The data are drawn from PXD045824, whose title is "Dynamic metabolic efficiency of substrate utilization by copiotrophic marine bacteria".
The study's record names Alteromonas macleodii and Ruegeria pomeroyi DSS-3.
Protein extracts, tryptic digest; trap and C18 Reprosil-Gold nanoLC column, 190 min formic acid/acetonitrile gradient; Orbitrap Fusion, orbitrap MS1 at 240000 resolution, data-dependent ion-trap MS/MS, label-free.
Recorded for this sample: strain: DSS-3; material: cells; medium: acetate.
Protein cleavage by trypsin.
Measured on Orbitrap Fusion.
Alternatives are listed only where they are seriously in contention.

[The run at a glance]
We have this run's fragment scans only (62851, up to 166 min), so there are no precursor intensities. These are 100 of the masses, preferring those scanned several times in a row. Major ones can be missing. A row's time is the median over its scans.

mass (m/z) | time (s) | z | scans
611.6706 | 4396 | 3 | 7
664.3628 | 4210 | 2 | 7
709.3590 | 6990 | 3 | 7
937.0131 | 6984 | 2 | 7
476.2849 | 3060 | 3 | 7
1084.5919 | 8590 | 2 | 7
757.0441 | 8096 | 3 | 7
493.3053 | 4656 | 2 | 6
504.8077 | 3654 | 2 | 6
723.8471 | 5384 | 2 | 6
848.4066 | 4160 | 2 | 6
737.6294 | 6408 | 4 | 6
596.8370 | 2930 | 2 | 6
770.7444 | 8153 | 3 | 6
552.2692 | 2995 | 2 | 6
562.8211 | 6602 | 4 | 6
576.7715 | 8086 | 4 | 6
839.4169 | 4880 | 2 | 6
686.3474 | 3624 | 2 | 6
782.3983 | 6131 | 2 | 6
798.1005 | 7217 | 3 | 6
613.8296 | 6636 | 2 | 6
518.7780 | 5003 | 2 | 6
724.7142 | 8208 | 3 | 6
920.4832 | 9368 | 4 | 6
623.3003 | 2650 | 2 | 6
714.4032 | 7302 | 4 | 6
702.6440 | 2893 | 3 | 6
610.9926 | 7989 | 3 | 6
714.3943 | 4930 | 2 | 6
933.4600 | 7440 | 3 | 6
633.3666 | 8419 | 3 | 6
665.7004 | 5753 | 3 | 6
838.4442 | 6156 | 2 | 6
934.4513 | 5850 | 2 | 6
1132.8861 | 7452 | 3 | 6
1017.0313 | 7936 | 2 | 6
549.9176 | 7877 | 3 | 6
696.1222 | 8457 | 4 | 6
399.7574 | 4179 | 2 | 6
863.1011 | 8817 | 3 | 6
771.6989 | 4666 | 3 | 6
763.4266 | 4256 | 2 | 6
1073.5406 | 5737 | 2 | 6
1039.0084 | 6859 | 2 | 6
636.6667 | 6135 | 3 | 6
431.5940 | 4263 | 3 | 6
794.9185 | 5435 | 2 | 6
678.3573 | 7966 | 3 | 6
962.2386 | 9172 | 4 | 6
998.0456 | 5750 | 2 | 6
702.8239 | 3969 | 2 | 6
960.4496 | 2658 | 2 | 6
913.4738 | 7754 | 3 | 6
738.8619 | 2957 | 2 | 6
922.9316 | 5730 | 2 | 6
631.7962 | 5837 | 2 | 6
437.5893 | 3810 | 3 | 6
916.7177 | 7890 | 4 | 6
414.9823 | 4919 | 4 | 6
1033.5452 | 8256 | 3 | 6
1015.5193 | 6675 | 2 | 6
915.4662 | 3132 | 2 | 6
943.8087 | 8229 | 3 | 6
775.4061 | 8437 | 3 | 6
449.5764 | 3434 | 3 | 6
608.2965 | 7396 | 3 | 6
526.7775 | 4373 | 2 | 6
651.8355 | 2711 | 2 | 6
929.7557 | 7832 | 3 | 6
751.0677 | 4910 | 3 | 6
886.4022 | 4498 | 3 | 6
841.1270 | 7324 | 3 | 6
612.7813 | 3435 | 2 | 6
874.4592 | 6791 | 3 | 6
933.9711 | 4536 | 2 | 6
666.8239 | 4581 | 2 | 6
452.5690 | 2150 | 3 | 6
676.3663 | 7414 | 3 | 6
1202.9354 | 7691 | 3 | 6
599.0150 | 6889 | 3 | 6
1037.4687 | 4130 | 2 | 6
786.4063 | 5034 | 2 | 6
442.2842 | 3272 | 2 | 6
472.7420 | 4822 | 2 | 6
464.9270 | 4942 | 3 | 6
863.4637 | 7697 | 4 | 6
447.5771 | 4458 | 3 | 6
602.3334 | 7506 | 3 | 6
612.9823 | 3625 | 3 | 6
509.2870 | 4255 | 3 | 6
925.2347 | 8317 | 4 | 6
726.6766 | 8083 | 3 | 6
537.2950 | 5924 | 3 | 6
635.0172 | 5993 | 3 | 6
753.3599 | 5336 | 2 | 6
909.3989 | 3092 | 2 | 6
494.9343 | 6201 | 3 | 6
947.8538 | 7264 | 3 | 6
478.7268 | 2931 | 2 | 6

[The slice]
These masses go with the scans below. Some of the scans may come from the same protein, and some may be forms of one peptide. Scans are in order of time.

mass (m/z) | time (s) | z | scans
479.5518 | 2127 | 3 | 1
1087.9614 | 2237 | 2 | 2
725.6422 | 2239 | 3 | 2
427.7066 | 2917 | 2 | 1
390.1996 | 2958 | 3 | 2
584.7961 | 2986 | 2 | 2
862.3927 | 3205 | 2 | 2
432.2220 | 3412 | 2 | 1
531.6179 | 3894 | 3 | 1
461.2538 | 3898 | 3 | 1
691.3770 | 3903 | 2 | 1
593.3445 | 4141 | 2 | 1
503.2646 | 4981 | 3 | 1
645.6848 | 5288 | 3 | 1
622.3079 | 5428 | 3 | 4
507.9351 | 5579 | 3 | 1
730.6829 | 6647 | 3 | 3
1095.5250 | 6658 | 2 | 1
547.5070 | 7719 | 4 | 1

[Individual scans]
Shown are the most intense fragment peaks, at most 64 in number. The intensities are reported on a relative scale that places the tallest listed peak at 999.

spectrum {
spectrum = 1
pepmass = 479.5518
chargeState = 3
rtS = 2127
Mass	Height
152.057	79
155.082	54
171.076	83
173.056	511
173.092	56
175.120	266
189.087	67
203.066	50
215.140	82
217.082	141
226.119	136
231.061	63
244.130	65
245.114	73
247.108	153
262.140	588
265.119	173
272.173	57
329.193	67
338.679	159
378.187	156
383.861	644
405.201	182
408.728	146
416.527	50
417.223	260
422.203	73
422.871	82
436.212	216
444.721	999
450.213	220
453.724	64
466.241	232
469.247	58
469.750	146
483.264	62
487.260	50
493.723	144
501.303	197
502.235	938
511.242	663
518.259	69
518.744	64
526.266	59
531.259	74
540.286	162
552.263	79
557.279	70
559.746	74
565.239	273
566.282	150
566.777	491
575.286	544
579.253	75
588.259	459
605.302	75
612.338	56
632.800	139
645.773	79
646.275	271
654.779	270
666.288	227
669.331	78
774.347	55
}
Peak annotations:
- y2, 262.140
- y3^2, 189.087
- y7^2, 469.247
- y9^2, 575.286
- y9^3, 383.861
- y10^2, 632.800
- y10^3, 422.203
- b2, 173.056
- b10^2, 588.259
- b11^2, 645.773
- y2-H2O, 244.130
- y2-NH3, 245.114
- y9-H2O^2, 566.282
- y9-NH3^2, 566.777
- b10-H2O^2, 579.253
Best match: GDDPDRTRFDDK
Certainty: near certain, 99%
Could also be: none in contention
Protein: Mechanosensitive ion channel family protein (SPO1871, Q5LS97)

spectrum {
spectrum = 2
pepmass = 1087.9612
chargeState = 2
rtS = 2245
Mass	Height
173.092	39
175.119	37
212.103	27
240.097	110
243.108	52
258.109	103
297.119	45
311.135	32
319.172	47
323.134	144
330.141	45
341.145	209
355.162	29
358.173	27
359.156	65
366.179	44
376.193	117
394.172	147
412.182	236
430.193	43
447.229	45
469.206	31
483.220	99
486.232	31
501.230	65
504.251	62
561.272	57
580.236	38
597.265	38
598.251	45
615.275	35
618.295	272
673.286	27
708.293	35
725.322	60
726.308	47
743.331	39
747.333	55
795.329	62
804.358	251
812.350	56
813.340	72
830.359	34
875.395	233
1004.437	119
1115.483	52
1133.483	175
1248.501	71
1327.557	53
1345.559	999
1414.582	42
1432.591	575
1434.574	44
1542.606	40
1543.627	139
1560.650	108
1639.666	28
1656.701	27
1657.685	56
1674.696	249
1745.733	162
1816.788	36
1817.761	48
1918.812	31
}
Peak annotations:
- y1, 175.119
- y3, 319.172
- y4, 376.193
- y5, 447.229
- y6, 504.251
- y7, 561.272
- y8, 618.295
- y9, 747.333
- y10, 804.358
- y11, 875.395
- y12, 1004.437
- y13, 1133.483
- y14, 1248.501
- y15, 1345.559
- y15^2, 673.286
- y16, 1432.591
- y17, 1560.650
- y18, 1674.696
- y19, 1745.733
- b2, 258.109
- b3, 359.156
- b4, 430.193
- b5, 501.230
- b6, 615.275
- b7, 743.331
- b8, 830.359
- y15-H2O, 1327.557
- y16-H2O, 1414.582
- y16-NH3^2, 708.293
- y17-NH3, 1543.627
- b2-H2O, 240.097
- b3-H2O, 341.145
- b4-H2O, 412.182
- b5-H2O, 483.220
- b6-H2O, 597.265
- b6-NH3, 598.251
- b7-H2O, 725.322
- b7-NH3, 726.308
- b8-H2O, 812.350
- b8-NH3, 813.340
- internal-TA, 173.092
- internal-NQ, 243.108
- internal-NQS, 330.141
- internal-TAAN, 358.173
Best match: EQTAANQSPDEEAGEGGGAGGSR
Certainty: near certain, 99%
Could also be: none in contention
Protein: Mechanosensitive ion channel family protein (SPO1871, Q5LS97)

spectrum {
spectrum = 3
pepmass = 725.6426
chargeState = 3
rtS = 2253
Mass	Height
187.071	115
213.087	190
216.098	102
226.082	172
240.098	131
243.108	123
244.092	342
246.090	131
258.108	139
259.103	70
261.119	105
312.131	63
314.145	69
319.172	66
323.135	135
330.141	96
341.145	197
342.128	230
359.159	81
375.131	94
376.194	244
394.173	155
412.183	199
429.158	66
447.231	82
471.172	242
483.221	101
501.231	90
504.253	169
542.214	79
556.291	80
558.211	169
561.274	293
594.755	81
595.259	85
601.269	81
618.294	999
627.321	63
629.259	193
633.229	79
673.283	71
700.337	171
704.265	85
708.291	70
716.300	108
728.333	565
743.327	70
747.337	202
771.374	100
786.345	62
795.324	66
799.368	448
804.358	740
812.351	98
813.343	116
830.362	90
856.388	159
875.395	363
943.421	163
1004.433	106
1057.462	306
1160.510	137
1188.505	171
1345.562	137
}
Same neutral mass as scan 2, at another charge and at about the same time. Shared peaks include that scan's y7, y8, y9, y10, y11, y12, y15 and y15^2.
Peak annotations:
- y3, 319.172
- y4, 376.194
- y5, 447.231
- y6, 504.253
- y7, 561.274
- y8, 618.294
- y9, 747.337
- y10, 804.358
- y11, 875.395
- y12, 1004.433
- y15, 1345.562
- y15^2, 673.283
- b2, 258.108
- b3, 359.159
- b5, 501.231
- b7, 743.327
- b8, 830.362
- y8-NH3, 601.269
- y10-H2O, 786.345
- y10-NH3^2, 394.173
- y16-NH3^2, 708.291
- b2-H2O, 240.098
- b3-H2O, 341.145
- b3-NH3, 342.128
- b4-H2O, 412.183
- b5-H2O, 483.221
- b8-H2O, 812.351
- b8-NH3, 813.343
- internal-GE, 187.071
- internal-PD, 213.087
- internal-QS, 216.098
- internal-GEG-H2O, 226.082
- internal-NQ, 243.108
- internal-GEG, 244.092
- internal-NQS-H2O, 312.131
- internal-ANQ, 314.145
- internal-NQS, 330.141
- internal-SPDE, 429.158
- internal-PDEE, 471.172
Best match: EQTAANQSPDEEAGEGGGAGGSR
Certainty: near certain, 99%
Could also be: none in contention
Protein: Mechanosensitive ion channel family protein (SPO1871, Q5LS97)

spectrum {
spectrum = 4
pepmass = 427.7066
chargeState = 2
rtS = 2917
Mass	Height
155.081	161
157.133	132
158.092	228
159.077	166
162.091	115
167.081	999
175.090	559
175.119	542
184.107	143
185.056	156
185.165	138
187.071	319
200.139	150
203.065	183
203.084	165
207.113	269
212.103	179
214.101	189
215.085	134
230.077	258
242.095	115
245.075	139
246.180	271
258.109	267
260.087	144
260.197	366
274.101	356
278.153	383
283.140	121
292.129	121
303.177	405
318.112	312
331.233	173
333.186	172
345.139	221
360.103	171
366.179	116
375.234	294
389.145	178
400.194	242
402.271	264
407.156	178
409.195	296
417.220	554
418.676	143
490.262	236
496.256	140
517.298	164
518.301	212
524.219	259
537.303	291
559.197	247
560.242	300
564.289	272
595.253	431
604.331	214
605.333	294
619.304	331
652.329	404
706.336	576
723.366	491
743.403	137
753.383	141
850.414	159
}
Peak annotations:
- y2, 246.180
- y5, 537.303
- y6, 652.329
- y7, 723.366
- b2, 203.084
- b3, 318.112
- y7-NH3, 706.336
- a2, 175.090
Best match: MADGSFVK
Certainty: near certain, 99%
Could also be: none in contention
Protein: Sulfur oxidation Y protein (soxY, Q5LUQ9)
Looks chimeric with: DNTPGGATFNGAR [z=3] - y1 175.119, b2 230.077, y3 303.177, y4 417.220, y5 564.289, y9 850.414

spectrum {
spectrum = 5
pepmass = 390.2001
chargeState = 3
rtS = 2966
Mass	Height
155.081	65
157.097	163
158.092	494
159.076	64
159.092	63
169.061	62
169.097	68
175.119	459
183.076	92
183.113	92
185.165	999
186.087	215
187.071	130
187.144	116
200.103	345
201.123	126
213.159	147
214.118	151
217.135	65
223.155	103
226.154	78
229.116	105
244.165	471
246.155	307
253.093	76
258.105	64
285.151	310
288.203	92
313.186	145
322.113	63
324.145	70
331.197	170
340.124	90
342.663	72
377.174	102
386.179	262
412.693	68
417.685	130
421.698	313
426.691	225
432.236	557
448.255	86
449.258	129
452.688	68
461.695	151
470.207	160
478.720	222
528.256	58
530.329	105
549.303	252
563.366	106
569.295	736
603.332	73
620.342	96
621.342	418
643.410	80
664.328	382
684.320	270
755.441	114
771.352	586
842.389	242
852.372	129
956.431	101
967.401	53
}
Peak annotations:
- y1, 175.119
- y2, 246.155
- y3, 432.236
- y4, 569.295
- y4^2, 285.151
- y5, 684.320
- y5^2, 342.663
- y6, 771.352
- y6^2, 386.179
- y7, 842.389
- y7^2, 421.698
- y8, 956.431
- y8^2, 478.720
- y9^2, 528.256
- b2, 213.159
- y1-NH3, 158.092
- y6-H2O^2, 377.174
- y7-H2O^2, 412.693
- y8-NH3^2, 470.207
- a2, 185.165
- internal-AS, 159.076
- internal-NA, 186.087
- internal-VN, 214.118
- internal-DH, 253.093
- internal-SDH-H2O, 322.113
- internal-HW, 324.145
- internal-SDH, 340.124
- imm(W), 159.092
Best match: LVNASDHWAR
Certainty: near certain, 99%
Could also be: none in contention
Protein: Mechanosensitive ion channel family protein (SPO1871, Q5LS97)

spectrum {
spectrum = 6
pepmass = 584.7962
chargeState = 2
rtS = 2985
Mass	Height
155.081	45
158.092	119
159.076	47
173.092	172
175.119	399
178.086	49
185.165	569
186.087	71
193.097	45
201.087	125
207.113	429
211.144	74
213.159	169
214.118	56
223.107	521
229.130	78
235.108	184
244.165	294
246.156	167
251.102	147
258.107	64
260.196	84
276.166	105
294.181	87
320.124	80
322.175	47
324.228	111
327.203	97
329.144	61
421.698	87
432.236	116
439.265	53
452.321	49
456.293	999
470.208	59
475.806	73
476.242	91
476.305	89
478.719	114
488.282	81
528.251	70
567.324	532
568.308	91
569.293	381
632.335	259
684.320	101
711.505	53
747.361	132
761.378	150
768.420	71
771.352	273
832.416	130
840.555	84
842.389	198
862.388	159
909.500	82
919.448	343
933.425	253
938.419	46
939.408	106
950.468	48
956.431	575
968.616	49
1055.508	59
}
The same neutral mass as scan 5, at another charge and at about the same time. Shared peaks include that scan's y4, y5, y6, y7, y7^2, y8, y8^2 and y9^2.
Peak annotations:
- y1, 175.119
- y2, 246.156
- y3, 432.236
- y4, 569.293
- y5, 684.320
- y6, 771.352
- y7, 842.389
- y7^2, 421.698
- y8, 956.431
- y8^2, 478.719
- y9, 1055.508
- y9^2, 528.251
- b2, 213.159
- b3, 327.203
- y1-NH3, 158.092
- y2-NH3, 229.130
- y8-H2O, 938.419
- y8-NH3, 939.408
- y8-NH3^2, 470.208
- a2, 185.165
Best match: LVNASDHWAR
Certainty: near certain, 99%
Could also be: none in contention
Protein: Mechanosensitive ion channel family protein (SPO1871, Q5LS97)
Looks chimeric with: SYSAEGVAETR [z=2] - b2 251.102, y2 276.166, y4 476.242, y6 632.335, y7 761.378, y8 832.416, y9 919.448

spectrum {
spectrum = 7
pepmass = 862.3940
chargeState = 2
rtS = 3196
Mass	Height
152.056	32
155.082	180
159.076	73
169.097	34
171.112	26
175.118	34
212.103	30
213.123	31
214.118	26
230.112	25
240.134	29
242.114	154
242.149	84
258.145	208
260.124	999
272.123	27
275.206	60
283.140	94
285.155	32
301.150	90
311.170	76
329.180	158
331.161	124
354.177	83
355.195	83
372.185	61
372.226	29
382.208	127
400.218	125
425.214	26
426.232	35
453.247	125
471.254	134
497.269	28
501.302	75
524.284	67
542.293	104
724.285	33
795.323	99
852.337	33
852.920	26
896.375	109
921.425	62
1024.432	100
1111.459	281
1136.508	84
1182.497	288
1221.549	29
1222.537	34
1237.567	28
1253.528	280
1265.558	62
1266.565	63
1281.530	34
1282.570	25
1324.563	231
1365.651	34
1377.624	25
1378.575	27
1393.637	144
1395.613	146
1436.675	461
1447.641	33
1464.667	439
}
Peak annotations:
- y3, 260.124
- y4, 331.161
- y7, 724.285
- y8, 795.323
- y9, 896.375
- y10, 1024.432
- y11, 1111.459
- y12, 1182.497
- y13, 1253.528
- y14, 1324.563
- y15, 1395.613
- b2, 159.076
- b3, 258.145
- b4, 329.180
- b5, 400.218
- b6, 471.254
- b7, 542.293
- b14, 1265.558
- b15, 1393.637
- b16, 1464.667
- y3-H2O, 242.114
- y15-NH3, 1378.575
- b3-H2O, 240.134
- b4-H2O, 311.170
- b5-H2O, 382.208
- b6-H2O, 453.247
- b7-H2O, 524.284
- b16-NH3, 1447.641
- a5, 372.226
- a16, 1436.675
- internal-PG, 155.082
- internal-AP, 169.097
- internal-AV, 171.112
- internal-QT-H2O, 212.103
- internal-AAA, 214.118
- internal-QT, 230.112
- internal-AVA, 242.149
- internal-QTA-H2O, 283.140
- internal-AAAA, 285.155
- internal-QTA, 301.150
- internal-QAPG, 354.177
- b14 isotope, 1266.565
Best match: SAVAAAAASQTANEQAPGS + a sodium ion in place of a proton (+21.982 Da) (site open)
Certainty: very likely, 90%
Could also be: none in contention
Protein: Mechanosensitive ion channel family protein (SPO1871, Q5LS97)

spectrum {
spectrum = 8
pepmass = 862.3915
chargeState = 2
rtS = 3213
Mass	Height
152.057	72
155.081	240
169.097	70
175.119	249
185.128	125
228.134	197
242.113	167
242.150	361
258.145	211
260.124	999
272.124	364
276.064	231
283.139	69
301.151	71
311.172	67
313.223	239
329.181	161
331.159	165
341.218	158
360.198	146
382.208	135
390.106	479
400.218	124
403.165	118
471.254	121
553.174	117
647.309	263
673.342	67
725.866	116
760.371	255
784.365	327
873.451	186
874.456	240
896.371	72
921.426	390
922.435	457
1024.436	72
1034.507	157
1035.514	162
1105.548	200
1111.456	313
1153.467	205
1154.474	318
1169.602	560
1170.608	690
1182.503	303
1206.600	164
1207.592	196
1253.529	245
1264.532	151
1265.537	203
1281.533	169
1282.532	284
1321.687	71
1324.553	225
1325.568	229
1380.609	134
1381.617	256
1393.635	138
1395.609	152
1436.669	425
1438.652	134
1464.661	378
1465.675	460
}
The same precursor as scan 7 and at about the same time. The peaks in common include scan 7's y4, y9, y10, y11, y12, y13, y14 and y15.
Peak annotations:
- y3, 260.124
- y4, 331.159
- y9, 896.371
- y10, 1024.436
- y11, 1111.456
- y12, 1182.503
- y13, 1253.529
- y14, 1324.553
- y15, 1395.609
- b3, 258.145
- b4, 329.181
- b5, 400.218
- b6, 471.254
- b15, 1393.635
- b16, 1464.661
- y3-H2O, 242.113
- b4-H2O, 311.172
- b5-H2O, 382.208
- a16, 1436.669
- internal-AVA, 242.150
- internal-QTA-H2O, 283.139
- internal-QTA, 301.151
- y14 isotope, 1325.568
- b16 isotope, 1465.675
Best match: SAVAAAAASQTANEQAPGS with a sodium ion in place of a proton (+21.982 Da) (unlocalised)
Certainty: very likely, 90%
Could also be: none in contention
Protein: Mechanosensitive ion channel family protein (SPO1871, Q5LS97)

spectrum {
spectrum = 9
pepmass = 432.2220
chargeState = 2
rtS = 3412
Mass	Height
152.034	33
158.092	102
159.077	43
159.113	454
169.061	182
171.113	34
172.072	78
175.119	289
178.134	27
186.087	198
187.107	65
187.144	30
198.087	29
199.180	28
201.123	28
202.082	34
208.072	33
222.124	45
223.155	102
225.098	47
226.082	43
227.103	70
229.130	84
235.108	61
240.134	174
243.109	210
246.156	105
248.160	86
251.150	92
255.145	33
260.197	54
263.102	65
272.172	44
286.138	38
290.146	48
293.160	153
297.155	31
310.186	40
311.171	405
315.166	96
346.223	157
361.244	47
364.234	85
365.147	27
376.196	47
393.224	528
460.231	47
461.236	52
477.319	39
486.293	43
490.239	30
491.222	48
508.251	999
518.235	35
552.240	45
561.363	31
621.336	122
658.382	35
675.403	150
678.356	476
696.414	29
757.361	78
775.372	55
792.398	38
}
Peak annotations:
- y1, 175.119
- y2, 246.156
- y3, 393.224
- y4, 508.251
- y5, 621.336
- y5^2, 311.171
- y6, 678.356
- y7, 792.398
- b2, 186.087
- b3, 243.109
- y2-NH3, 229.130
- y3-NH3, 376.196
- y4-H2O, 490.239
- y4-NH3, 491.222
- y7-NH3, 775.372
- b2-NH3, 169.061
- b3-H2O, 225.098
- b3-NH3, 226.082
- a2, 158.092
- internal-GI, 171.113
- internal-NG, 172.072
- internal-DF-CO, 235.108
- internal-DF, 263.102
- internal-GID, 286.138
Best match: ANGIDFAR
Certainty: near certain, 99%
Could also be: none in contention
Protein: Mechanosensitive ion channel family protein (SPO1871, Q5LS97)

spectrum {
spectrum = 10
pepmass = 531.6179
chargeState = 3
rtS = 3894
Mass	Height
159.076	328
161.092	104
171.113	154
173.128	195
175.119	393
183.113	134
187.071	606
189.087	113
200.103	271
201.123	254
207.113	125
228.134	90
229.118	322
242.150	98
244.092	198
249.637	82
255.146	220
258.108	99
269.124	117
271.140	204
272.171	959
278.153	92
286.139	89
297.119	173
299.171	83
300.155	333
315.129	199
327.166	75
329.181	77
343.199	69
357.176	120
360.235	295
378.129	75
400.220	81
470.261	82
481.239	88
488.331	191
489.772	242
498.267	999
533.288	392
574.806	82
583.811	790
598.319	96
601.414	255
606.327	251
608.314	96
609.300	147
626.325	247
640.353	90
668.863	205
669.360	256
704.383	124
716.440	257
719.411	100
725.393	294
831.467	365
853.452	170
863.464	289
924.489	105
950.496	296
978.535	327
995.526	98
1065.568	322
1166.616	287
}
Peak annotations:
- y1, 175.119
- y2, 272.171
- y4, 498.267
- y4^2, 249.637
- y5, 626.325
- y6, 725.393
- y7, 853.452
- y8, 924.489
- y9, 995.526
- b2, 229.118
- b3, 300.155
- b5, 470.261
- b6, 598.319
- b7, 669.360
- y2-NH3, 255.146
- y4-NH3, 481.239
- y5-H2O, 608.314
- y5-NH3, 609.300
- b10-NH3, 950.496
- a2, 201.123
- internal-AVA, 242.150
- internal-AQA, 271.140
- internal-DAV, 286.139
- internal-VAQ, 299.171
- internal-DAVA, 357.176
Best match: LDAVAQAAQVQPEPR
Certainty: near certain, 99%
Could also be: none in contention
Protein: Mechanosensitive ion channel family protein (SPO1871, Q5LS97)
Looks chimeric with: ADAGITSFDDLKGKR [z=3] - b2 187.071, b3 258.108, b4 315.129, y3 360.235, y4 488.331, y5 601.414, y6 716.440, y7 831.467, y8 978.535, y9 1065.568, y10 1166.616

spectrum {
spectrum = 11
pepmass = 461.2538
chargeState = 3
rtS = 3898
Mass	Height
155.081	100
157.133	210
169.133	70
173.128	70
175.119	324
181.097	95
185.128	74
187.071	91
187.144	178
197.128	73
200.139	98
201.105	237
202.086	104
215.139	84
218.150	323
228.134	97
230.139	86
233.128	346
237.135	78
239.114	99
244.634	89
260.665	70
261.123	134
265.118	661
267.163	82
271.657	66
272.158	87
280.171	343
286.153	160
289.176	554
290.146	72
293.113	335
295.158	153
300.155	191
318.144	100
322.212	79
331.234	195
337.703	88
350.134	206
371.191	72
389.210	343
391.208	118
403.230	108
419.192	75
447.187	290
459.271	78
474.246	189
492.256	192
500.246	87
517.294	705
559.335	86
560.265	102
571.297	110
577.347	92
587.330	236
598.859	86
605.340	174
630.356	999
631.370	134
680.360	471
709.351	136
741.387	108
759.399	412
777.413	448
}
Peak annotations:
- y2, 218.150
- y3, 331.234
- y5, 517.294
- y6, 680.360
- y7, 777.413
- y7^2, 389.210
- b2, 155.081
- b4, 391.208
- b5, 492.256
- b6, 605.340
- y2-H2O, 200.139
- y7-H2O, 759.399
- b5-H2O, 474.246
- b6-H2O, 587.330
- a6, 577.347
- internal-GEI, 300.155
- internal-PYG, 318.144
- internal-YGE, 350.134
- internal-GEIA, 371.191
- internal-PYGE, 447.187
Best match: GPVHTIPYGEIAK
Certainty: near certain, 99%
Could also be: none in contention
Protein: Mechanosensitive ion channel family protein (SPO1871, Q5LS97)

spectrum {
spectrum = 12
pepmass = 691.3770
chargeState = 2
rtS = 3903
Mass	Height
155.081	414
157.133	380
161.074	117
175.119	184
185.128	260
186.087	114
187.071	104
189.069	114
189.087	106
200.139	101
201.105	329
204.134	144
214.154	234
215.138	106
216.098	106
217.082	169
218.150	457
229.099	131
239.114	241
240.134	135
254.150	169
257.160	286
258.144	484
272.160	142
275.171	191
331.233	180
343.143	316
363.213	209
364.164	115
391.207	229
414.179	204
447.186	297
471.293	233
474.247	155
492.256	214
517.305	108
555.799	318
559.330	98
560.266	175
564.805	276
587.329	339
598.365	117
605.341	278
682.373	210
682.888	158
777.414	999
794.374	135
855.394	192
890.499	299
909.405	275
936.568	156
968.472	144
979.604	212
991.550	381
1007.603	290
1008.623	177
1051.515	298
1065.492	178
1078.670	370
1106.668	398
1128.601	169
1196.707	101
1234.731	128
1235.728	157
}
Same neutral mass as scan 11, at another charge and at about the same time. Recurring here: scan 11's b2, b4, b5, b6, y2, y3, y5 and y7.
Peak annotations:
- y2, 218.150
- y3, 331.233
- y5, 517.305
- y7, 777.414
- y8, 890.499
- y9, 991.550
- y10, 1128.601
- y10^2, 564.805
- b2, 155.081
- b3, 254.150
- b4, 391.207
- b5, 492.256
- b6, 605.341
- b10, 1051.515
- y2-H2O, 200.139
- y10-H2O^2, 555.799
- b5-H2O, 474.247
- b6-H2O, 587.329
- a4, 363.213
- precursor-H2O^2, 682.373
- internal-PYGE, 447.186
Best match: GPVHTIPYGEIAK
Certainty: near certain, 99%
Could also be: none in contention
Protein: Mechanosensitive ion channel family protein (SPO1871, Q5LS97)
Looks chimeric with: ALSIGRPIQAVQK [z=2] - b2 185.128, b3 272.160, y2 275.171, b6 598.365, b9 936.568, b10 1007.603, b11 1106.668, y11 1196.707, b12 1234.731

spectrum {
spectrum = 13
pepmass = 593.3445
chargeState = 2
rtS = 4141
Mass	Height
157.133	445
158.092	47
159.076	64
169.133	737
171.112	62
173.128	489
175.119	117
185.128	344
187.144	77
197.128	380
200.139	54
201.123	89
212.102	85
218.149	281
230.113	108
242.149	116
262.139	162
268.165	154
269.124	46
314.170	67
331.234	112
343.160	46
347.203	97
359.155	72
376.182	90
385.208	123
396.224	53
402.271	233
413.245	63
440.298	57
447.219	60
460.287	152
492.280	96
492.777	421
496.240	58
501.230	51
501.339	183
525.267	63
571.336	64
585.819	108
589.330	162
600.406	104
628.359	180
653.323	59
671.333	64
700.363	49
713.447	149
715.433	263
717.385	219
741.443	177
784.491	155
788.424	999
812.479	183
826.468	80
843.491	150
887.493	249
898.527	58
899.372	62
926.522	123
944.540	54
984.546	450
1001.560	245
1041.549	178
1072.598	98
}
Peak annotations:
- y2, 218.149
- y3, 331.234
- y4, 402.271
- y5, 501.339
- y6, 600.406
- y7, 715.433
- y8, 843.491
- y9, 944.540
- y10, 1001.560
- y11, 1072.598
- b2, 185.128
- b3, 242.149
- y2-H2O, 200.139
- y2-NH3, 201.123
- y8-NH3, 826.468
- y8-H2O^2, 413.245
- y9-H2O, 926.522
- y10-H2O^2, 492.280
- a2, 157.133
- internal-AGT-H2O, 212.102
- internal-AGT, 230.113
- internal-DVV, 314.170
- internal-QDV, 343.160
- internal-DVVA, 385.208
Best match: LAGTQDVVAIAK
Certainty: near certain, 99%
Could also be: none in contention
Protein: Sulfur oxidation Y protein (soxY, Q5LUQ9)
Looks chimeric with: RGLIMGLANDK [z=2] - y2 262.139, y3 376.182, b4 440.298, y4 447.219, b5 571.336, b6 628.359, b7 741.443, b8 812.479, b10 1041.549

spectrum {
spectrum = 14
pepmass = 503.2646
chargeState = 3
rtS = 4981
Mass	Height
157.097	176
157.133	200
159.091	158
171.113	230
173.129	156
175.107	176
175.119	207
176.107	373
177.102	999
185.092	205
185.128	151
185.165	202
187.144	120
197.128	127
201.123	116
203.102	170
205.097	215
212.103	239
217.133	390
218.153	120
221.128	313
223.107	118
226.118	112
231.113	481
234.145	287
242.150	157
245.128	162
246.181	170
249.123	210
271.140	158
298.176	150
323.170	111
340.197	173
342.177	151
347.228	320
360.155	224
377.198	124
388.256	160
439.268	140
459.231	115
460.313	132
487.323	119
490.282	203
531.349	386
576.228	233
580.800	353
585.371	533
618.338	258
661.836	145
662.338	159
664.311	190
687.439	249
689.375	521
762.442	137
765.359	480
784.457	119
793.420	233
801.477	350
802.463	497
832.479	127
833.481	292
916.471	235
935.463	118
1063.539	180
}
Peak annotations:
- y2, 246.181
- y5, 585.371
- y8, 916.471
- y9, 1063.539
- y10^2, 580.800
- b2, 249.123
- b2-H2O, 231.113
- a2, 221.128
Best match: FTVPFDTDPNKVK
Certainty: near certain, 99%
Could also be: none in contention
Protein: Mechanosensitive ion channel family protein (SPO1871, Q5LS97)
Looks chimeric with: GFNGVAILSK [z=2] - b2 205.097, y2 234.145, y3 347.228, y4 460.313, y5 531.349, y7 687.439, y8 801.477

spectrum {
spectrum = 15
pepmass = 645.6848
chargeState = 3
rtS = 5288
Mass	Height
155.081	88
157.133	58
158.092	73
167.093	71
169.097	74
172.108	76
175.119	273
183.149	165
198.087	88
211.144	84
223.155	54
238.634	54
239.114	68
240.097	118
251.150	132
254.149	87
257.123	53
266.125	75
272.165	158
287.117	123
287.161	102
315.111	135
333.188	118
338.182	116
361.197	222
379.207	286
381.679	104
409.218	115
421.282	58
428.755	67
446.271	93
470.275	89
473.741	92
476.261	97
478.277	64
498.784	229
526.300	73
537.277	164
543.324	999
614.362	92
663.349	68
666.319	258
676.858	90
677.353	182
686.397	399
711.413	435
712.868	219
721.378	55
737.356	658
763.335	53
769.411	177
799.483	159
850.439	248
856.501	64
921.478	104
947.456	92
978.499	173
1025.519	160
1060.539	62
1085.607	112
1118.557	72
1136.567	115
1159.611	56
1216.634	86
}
Peak annotations:
- y1, 175.119
- y2, 338.182
- y3, 409.218
- y4, 537.277
- y5, 666.319
- y6, 737.356
- y7, 850.439
- y8, 921.478
- y9, 978.499
- y11, 1136.567
- b2, 251.150
- b3, 379.207
- b4, 476.261
- b4^2, 238.634
- b5^2, 287.161
- b6, 686.397
- b7, 799.483
- b8, 856.501
- b8^2, 428.755
- b11, 1085.607
- y1-NH3, 158.092
- y11-H2O, 1118.557
- b3-H2O, 361.197
- b9-H2O^2, 470.275
- b10-H2O^2, 498.784
- a2, 223.155
- internal-PI-CO, 183.149
- internal-PI, 211.144
- internal-PPII, 421.282
Best match: HLQPPIIGTGAIAEQAYR
Certainty: near certain, 99%
Could also be: none in contention
Protein: Mechanosensitive ion channel family protein (SPO1871, Q5LS97)

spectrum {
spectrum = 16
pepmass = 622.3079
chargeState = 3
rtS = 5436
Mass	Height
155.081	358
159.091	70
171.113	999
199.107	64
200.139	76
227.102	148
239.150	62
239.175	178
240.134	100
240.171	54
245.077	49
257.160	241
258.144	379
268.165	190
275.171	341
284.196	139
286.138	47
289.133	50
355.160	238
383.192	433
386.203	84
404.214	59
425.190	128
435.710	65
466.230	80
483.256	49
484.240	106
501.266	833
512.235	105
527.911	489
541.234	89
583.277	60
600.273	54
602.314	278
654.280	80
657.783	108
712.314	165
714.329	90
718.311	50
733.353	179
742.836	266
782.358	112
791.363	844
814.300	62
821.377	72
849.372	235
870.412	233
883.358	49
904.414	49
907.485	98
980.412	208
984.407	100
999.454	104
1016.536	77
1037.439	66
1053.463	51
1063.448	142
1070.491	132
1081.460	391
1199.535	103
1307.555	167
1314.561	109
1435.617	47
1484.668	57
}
Peak annotations:
- y2, 275.171
- y3, 404.214
- y4, 501.266
- y5, 602.314
- y6, 733.353
- y7, 870.412
- y7^2, 435.710
- y8, 999.454
- y9, 1070.491
- y10, 1199.535
- y10^2, 600.273
- y11, 1314.561
- y11^2, 657.783
- y12^2, 714.329
- y13, 1484.668
- y13^2, 742.836
- y14^2, 791.363
- y14^3, 527.911
- b2, 171.113
- b3, 284.196
- y2-H2O, 257.160
- y2-NH3, 258.144
- y3-H2O, 386.203
- y4-H2O, 483.256
- y4-NH3, 484.240
- y9-NH3, 1053.463
- y14-H2O^2, 782.358
- internal-PG, 155.081
- internal-TP, 199.107
- internal-PE, 227.102
- internal-DE, 245.077
- internal-IPG, 268.165
- internal-GLD, 286.138
- internal-PEQ, 355.160
- internal-PGLD, 383.192
- internal-PGLDE, 512.235
Best match: VAIPGLDEAEHMTPEQK
Certainty: near certain, 99%
Could also be: none in contention
Protein: Mechanosensitive ion channel family protein (SPO1871, Q5LS97)

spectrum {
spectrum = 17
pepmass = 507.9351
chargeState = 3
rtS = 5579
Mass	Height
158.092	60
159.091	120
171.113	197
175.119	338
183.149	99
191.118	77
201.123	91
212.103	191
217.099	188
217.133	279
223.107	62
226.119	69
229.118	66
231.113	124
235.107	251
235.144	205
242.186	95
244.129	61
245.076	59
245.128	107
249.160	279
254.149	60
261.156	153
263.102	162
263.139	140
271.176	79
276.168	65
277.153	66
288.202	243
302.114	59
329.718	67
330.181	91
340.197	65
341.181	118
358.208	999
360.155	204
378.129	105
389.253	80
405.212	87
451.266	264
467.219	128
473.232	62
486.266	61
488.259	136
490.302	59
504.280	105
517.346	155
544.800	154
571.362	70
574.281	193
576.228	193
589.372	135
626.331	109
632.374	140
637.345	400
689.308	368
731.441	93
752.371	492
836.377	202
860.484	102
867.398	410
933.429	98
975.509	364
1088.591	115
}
Peak annotations:
- y2, 261.156
- y3, 358.208
- y4, 473.232
- y5, 574.281
- y6, 689.308
- y7, 836.377
- y8, 933.429
- y8^2, 467.219
- b2, 242.186
- b3, 389.253
- b4, 490.302
- b5, 589.372
- y2-NH3, 244.129
- y3-H2O, 340.197
- y3-NH3, 341.181
- b5-H2O, 571.362
- internal-PFD, 360.155
- internal-PFDTD, 576.228
Best match: LKFTVPFDTDPNK
Certainty: near certain, 99%
Could also be: none in contention
Protein: Mechanosensitive ion channel family protein (SPO1871, Q5LS97)
Looks chimeric with: GIVYIDEVDKITR [z=3] - b2 171.113, y1 175.119, y2 276.168, y4 517.346, y5 632.374, y6 731.441, y7 860.484, y8 975.509, y9 1088.591

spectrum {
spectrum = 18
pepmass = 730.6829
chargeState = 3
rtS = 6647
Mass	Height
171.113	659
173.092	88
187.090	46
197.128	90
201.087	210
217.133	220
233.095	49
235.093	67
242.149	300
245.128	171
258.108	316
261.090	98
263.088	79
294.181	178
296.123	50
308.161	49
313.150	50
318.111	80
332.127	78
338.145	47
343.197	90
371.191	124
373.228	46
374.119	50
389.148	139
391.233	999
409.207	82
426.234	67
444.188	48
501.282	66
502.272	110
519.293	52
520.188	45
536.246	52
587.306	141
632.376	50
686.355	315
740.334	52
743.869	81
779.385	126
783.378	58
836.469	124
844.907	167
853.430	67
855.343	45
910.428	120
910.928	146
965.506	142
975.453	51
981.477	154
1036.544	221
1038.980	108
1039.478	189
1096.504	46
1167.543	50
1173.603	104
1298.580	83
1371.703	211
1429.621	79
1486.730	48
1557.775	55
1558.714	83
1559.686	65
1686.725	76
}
Peak annotations:
- y2, 294.181
- y3, 391.233
- y4, 519.293
- y5, 632.376
- y7, 836.469
- y8, 965.506
- y9, 1036.544
- y10, 1173.603
- y10^2, 587.306
- y12, 1371.703
- y12^2, 686.355
- y13, 1486.730
- y13^2, 743.869
- y14, 1557.775
- y14^2, 779.385
- y15^2, 844.907
- y16^2, 910.428
- y19^2, 1038.980
- b2, 171.113
- b3, 242.149
- b4, 371.191
- y4-H2O, 501.282
- a4, 343.197
- internal-AE-CO, 173.092
- internal-AE, 201.087
- internal-PF-CO, 217.133
- internal-EM-CO, 233.095
- internal-MM-CO, 235.093
- internal-PF, 245.128
- internal-GAE, 258.108
- internal-EM, 261.090
- internal-MM, 263.088
- internal-MAD, 318.111
- internal-AEM, 332.127
- internal-HAE, 338.145
- internal-GAEM, 389.148
- internal-PTHAE, 536.246
- y16^2 isotope, 910.928
- y19^2 isotope, 1039.478
Best match: IGAEMMADPTHAEGFLQPFK
Certainty: near certain, 99%
Could also be: none in contention
Protein: Mechanosensitive ion channel family protein (SPO1871, Q5LS97)

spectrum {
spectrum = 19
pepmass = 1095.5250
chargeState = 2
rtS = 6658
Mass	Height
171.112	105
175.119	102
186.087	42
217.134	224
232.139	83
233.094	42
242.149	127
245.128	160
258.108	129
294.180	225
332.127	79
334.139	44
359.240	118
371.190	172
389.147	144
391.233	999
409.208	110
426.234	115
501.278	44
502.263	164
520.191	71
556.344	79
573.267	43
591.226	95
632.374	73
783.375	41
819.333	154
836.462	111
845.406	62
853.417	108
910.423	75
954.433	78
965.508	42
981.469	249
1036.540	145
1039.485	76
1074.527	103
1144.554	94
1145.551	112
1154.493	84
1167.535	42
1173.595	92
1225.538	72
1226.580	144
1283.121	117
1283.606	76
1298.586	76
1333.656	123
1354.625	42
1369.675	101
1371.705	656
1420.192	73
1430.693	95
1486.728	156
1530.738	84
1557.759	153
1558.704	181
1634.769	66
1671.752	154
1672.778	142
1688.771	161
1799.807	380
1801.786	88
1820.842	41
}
The same neutral mass as scan 18, in a different charge state and at about the same time. Recurring here: scan 18's y7, y8, y9, y10, y12, y13, y14 and y16^2.
Peak annotations:
- y2, 294.180
- y3, 391.233
- y5, 632.374
- y7, 836.462
- y8, 965.508
- y9, 1036.540
- y10, 1173.595
- y12, 1371.705
- y13, 1486.728
- y14, 1557.759
- y16^2, 910.423
- b2, 171.112
- b3, 242.149
- b4, 371.190
- b8, 819.333
- b11, 1154.493
- b12, 1225.538
- b16, 1671.752
- b17, 1799.807
- y4-H2O, 501.278
- y4-NH3, 502.263
- internal-PF-CO, 217.134
- internal-PF, 245.128
- internal-GAE, 258.108
- internal-AEM, 332.127
- internal-EGF, 334.139
- internal-GAEM, 389.147
Best match: IGAEMMADPTHAEGFLQPFK
Certainty: near certain, 99%
Could also be: none in contention
Protein: Mechanosensitive ion channel family protein (SPO1871, Q5LS97)

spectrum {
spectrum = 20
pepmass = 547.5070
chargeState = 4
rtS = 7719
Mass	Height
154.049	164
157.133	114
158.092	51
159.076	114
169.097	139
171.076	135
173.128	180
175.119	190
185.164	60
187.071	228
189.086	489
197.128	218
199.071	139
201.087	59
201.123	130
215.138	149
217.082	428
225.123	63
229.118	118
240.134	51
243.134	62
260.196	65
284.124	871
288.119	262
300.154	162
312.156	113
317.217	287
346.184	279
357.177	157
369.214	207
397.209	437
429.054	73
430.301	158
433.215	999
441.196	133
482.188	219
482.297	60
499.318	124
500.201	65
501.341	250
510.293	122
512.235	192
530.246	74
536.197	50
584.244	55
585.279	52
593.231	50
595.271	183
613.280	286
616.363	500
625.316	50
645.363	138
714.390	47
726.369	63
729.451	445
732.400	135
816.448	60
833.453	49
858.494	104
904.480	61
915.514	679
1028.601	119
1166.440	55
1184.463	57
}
Peak annotations: no assignments
Best match: none found
Part of the spectrum fits: SEPADLIGEIDALGIK [z=3] - b2 217.082, y2 260.196, y3 317.217, y4 430.301, b5 500.201, y5 501.341, b6 613.280, y6 616.363, b7 726.369, y7 729.451, y8 858.494, y9 915.514, y10 1028.601

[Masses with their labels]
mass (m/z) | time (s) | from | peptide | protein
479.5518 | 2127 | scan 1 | GDDPDRTRFDDK | Mechanosensitive ion channel family protein (Q5LS97)
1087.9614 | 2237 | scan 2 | EQTAANQSPDEEAGEGGGAGGSR | Mechanosensitive ion channel family protein (Q5LS97)
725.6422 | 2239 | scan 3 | EQTAANQSPDEEAGEGGGAGGSR | Mechanosensitive ion channel family protein (Q5LS97)
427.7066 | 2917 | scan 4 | MADGSFVK | soxY
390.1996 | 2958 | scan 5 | LVNASDHWAR | Mechanosensitive ion channel family protein (Q5LS97)
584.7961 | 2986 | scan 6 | LVNASDHWAR | Mechanosensitive ion channel family protein (Q5LS97)
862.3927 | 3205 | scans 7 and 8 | SAVAAAAASQTANEQAPGS with a sodium ion in place of a proton (+21.982 Da) (unlocalised) | Mechanosensitive ion channel family protein (Q5LS97)
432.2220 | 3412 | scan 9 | ANGIDFAR | Mechanosensitive ion channel family protein (Q5LS97)
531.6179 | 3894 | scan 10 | LDAVAQAAQVQPEPR | Mechanosensitive ion channel family protein (Q5LS97)
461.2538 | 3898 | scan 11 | GPVHTIPYGEIAK | Mechanosensitive ion channel family protein (Q5LS97)
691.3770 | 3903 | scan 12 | GPVHTIPYGEIAK | Mechanosensitive ion channel family protein (Q5LS97)
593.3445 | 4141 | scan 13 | LAGTQDVVAIAK | soxY
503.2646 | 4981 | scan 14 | FTVPFDTDPNKVK | Mechanosensitive ion channel family protein (Q5LS97)
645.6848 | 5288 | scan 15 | HLQPPIIGTGAIAEQAYR | Mechanosensitive ion channel family protein (Q5LS97)
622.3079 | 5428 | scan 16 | VAIPGLDEAEHMTPEQK | Mechanosensitive ion channel family protein (Q5LS97)
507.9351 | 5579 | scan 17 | LKFTVPFDTDPNK | Mechanosensitive ion channel family protein (Q5LS97)
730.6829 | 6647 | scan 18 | IGAEMMADPTHAEGFLQPFK | Mechanosensitive ion channel family protein (Q5LS97)
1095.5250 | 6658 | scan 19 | IGAEMMADPTHAEGFLQPFK | Mechanosensitive ion channel family protein (Q5LS97)
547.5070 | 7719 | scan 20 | unknown | -

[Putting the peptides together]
- Scans 1, 2, 3, 5, 6, 7, 8, 9, 10, 11, 12, 14, 15, 16, 17, 18 and 19: 12 peptides of Mechanosensitive ion channel family protein (SPO1871, Q5LS97). These scans cover residues 73-87, 247-256, 320-331, 394-411, 483-505, 604-616, 629-643, 649-668, 710-717 and 722-757 of its 757 residues.
- Scans 4 and 13: 2 peptides of Sulfur oxidation Y protein (soxY, Q5LUQ9). These scans cover residues 105-124 of its 138 residues.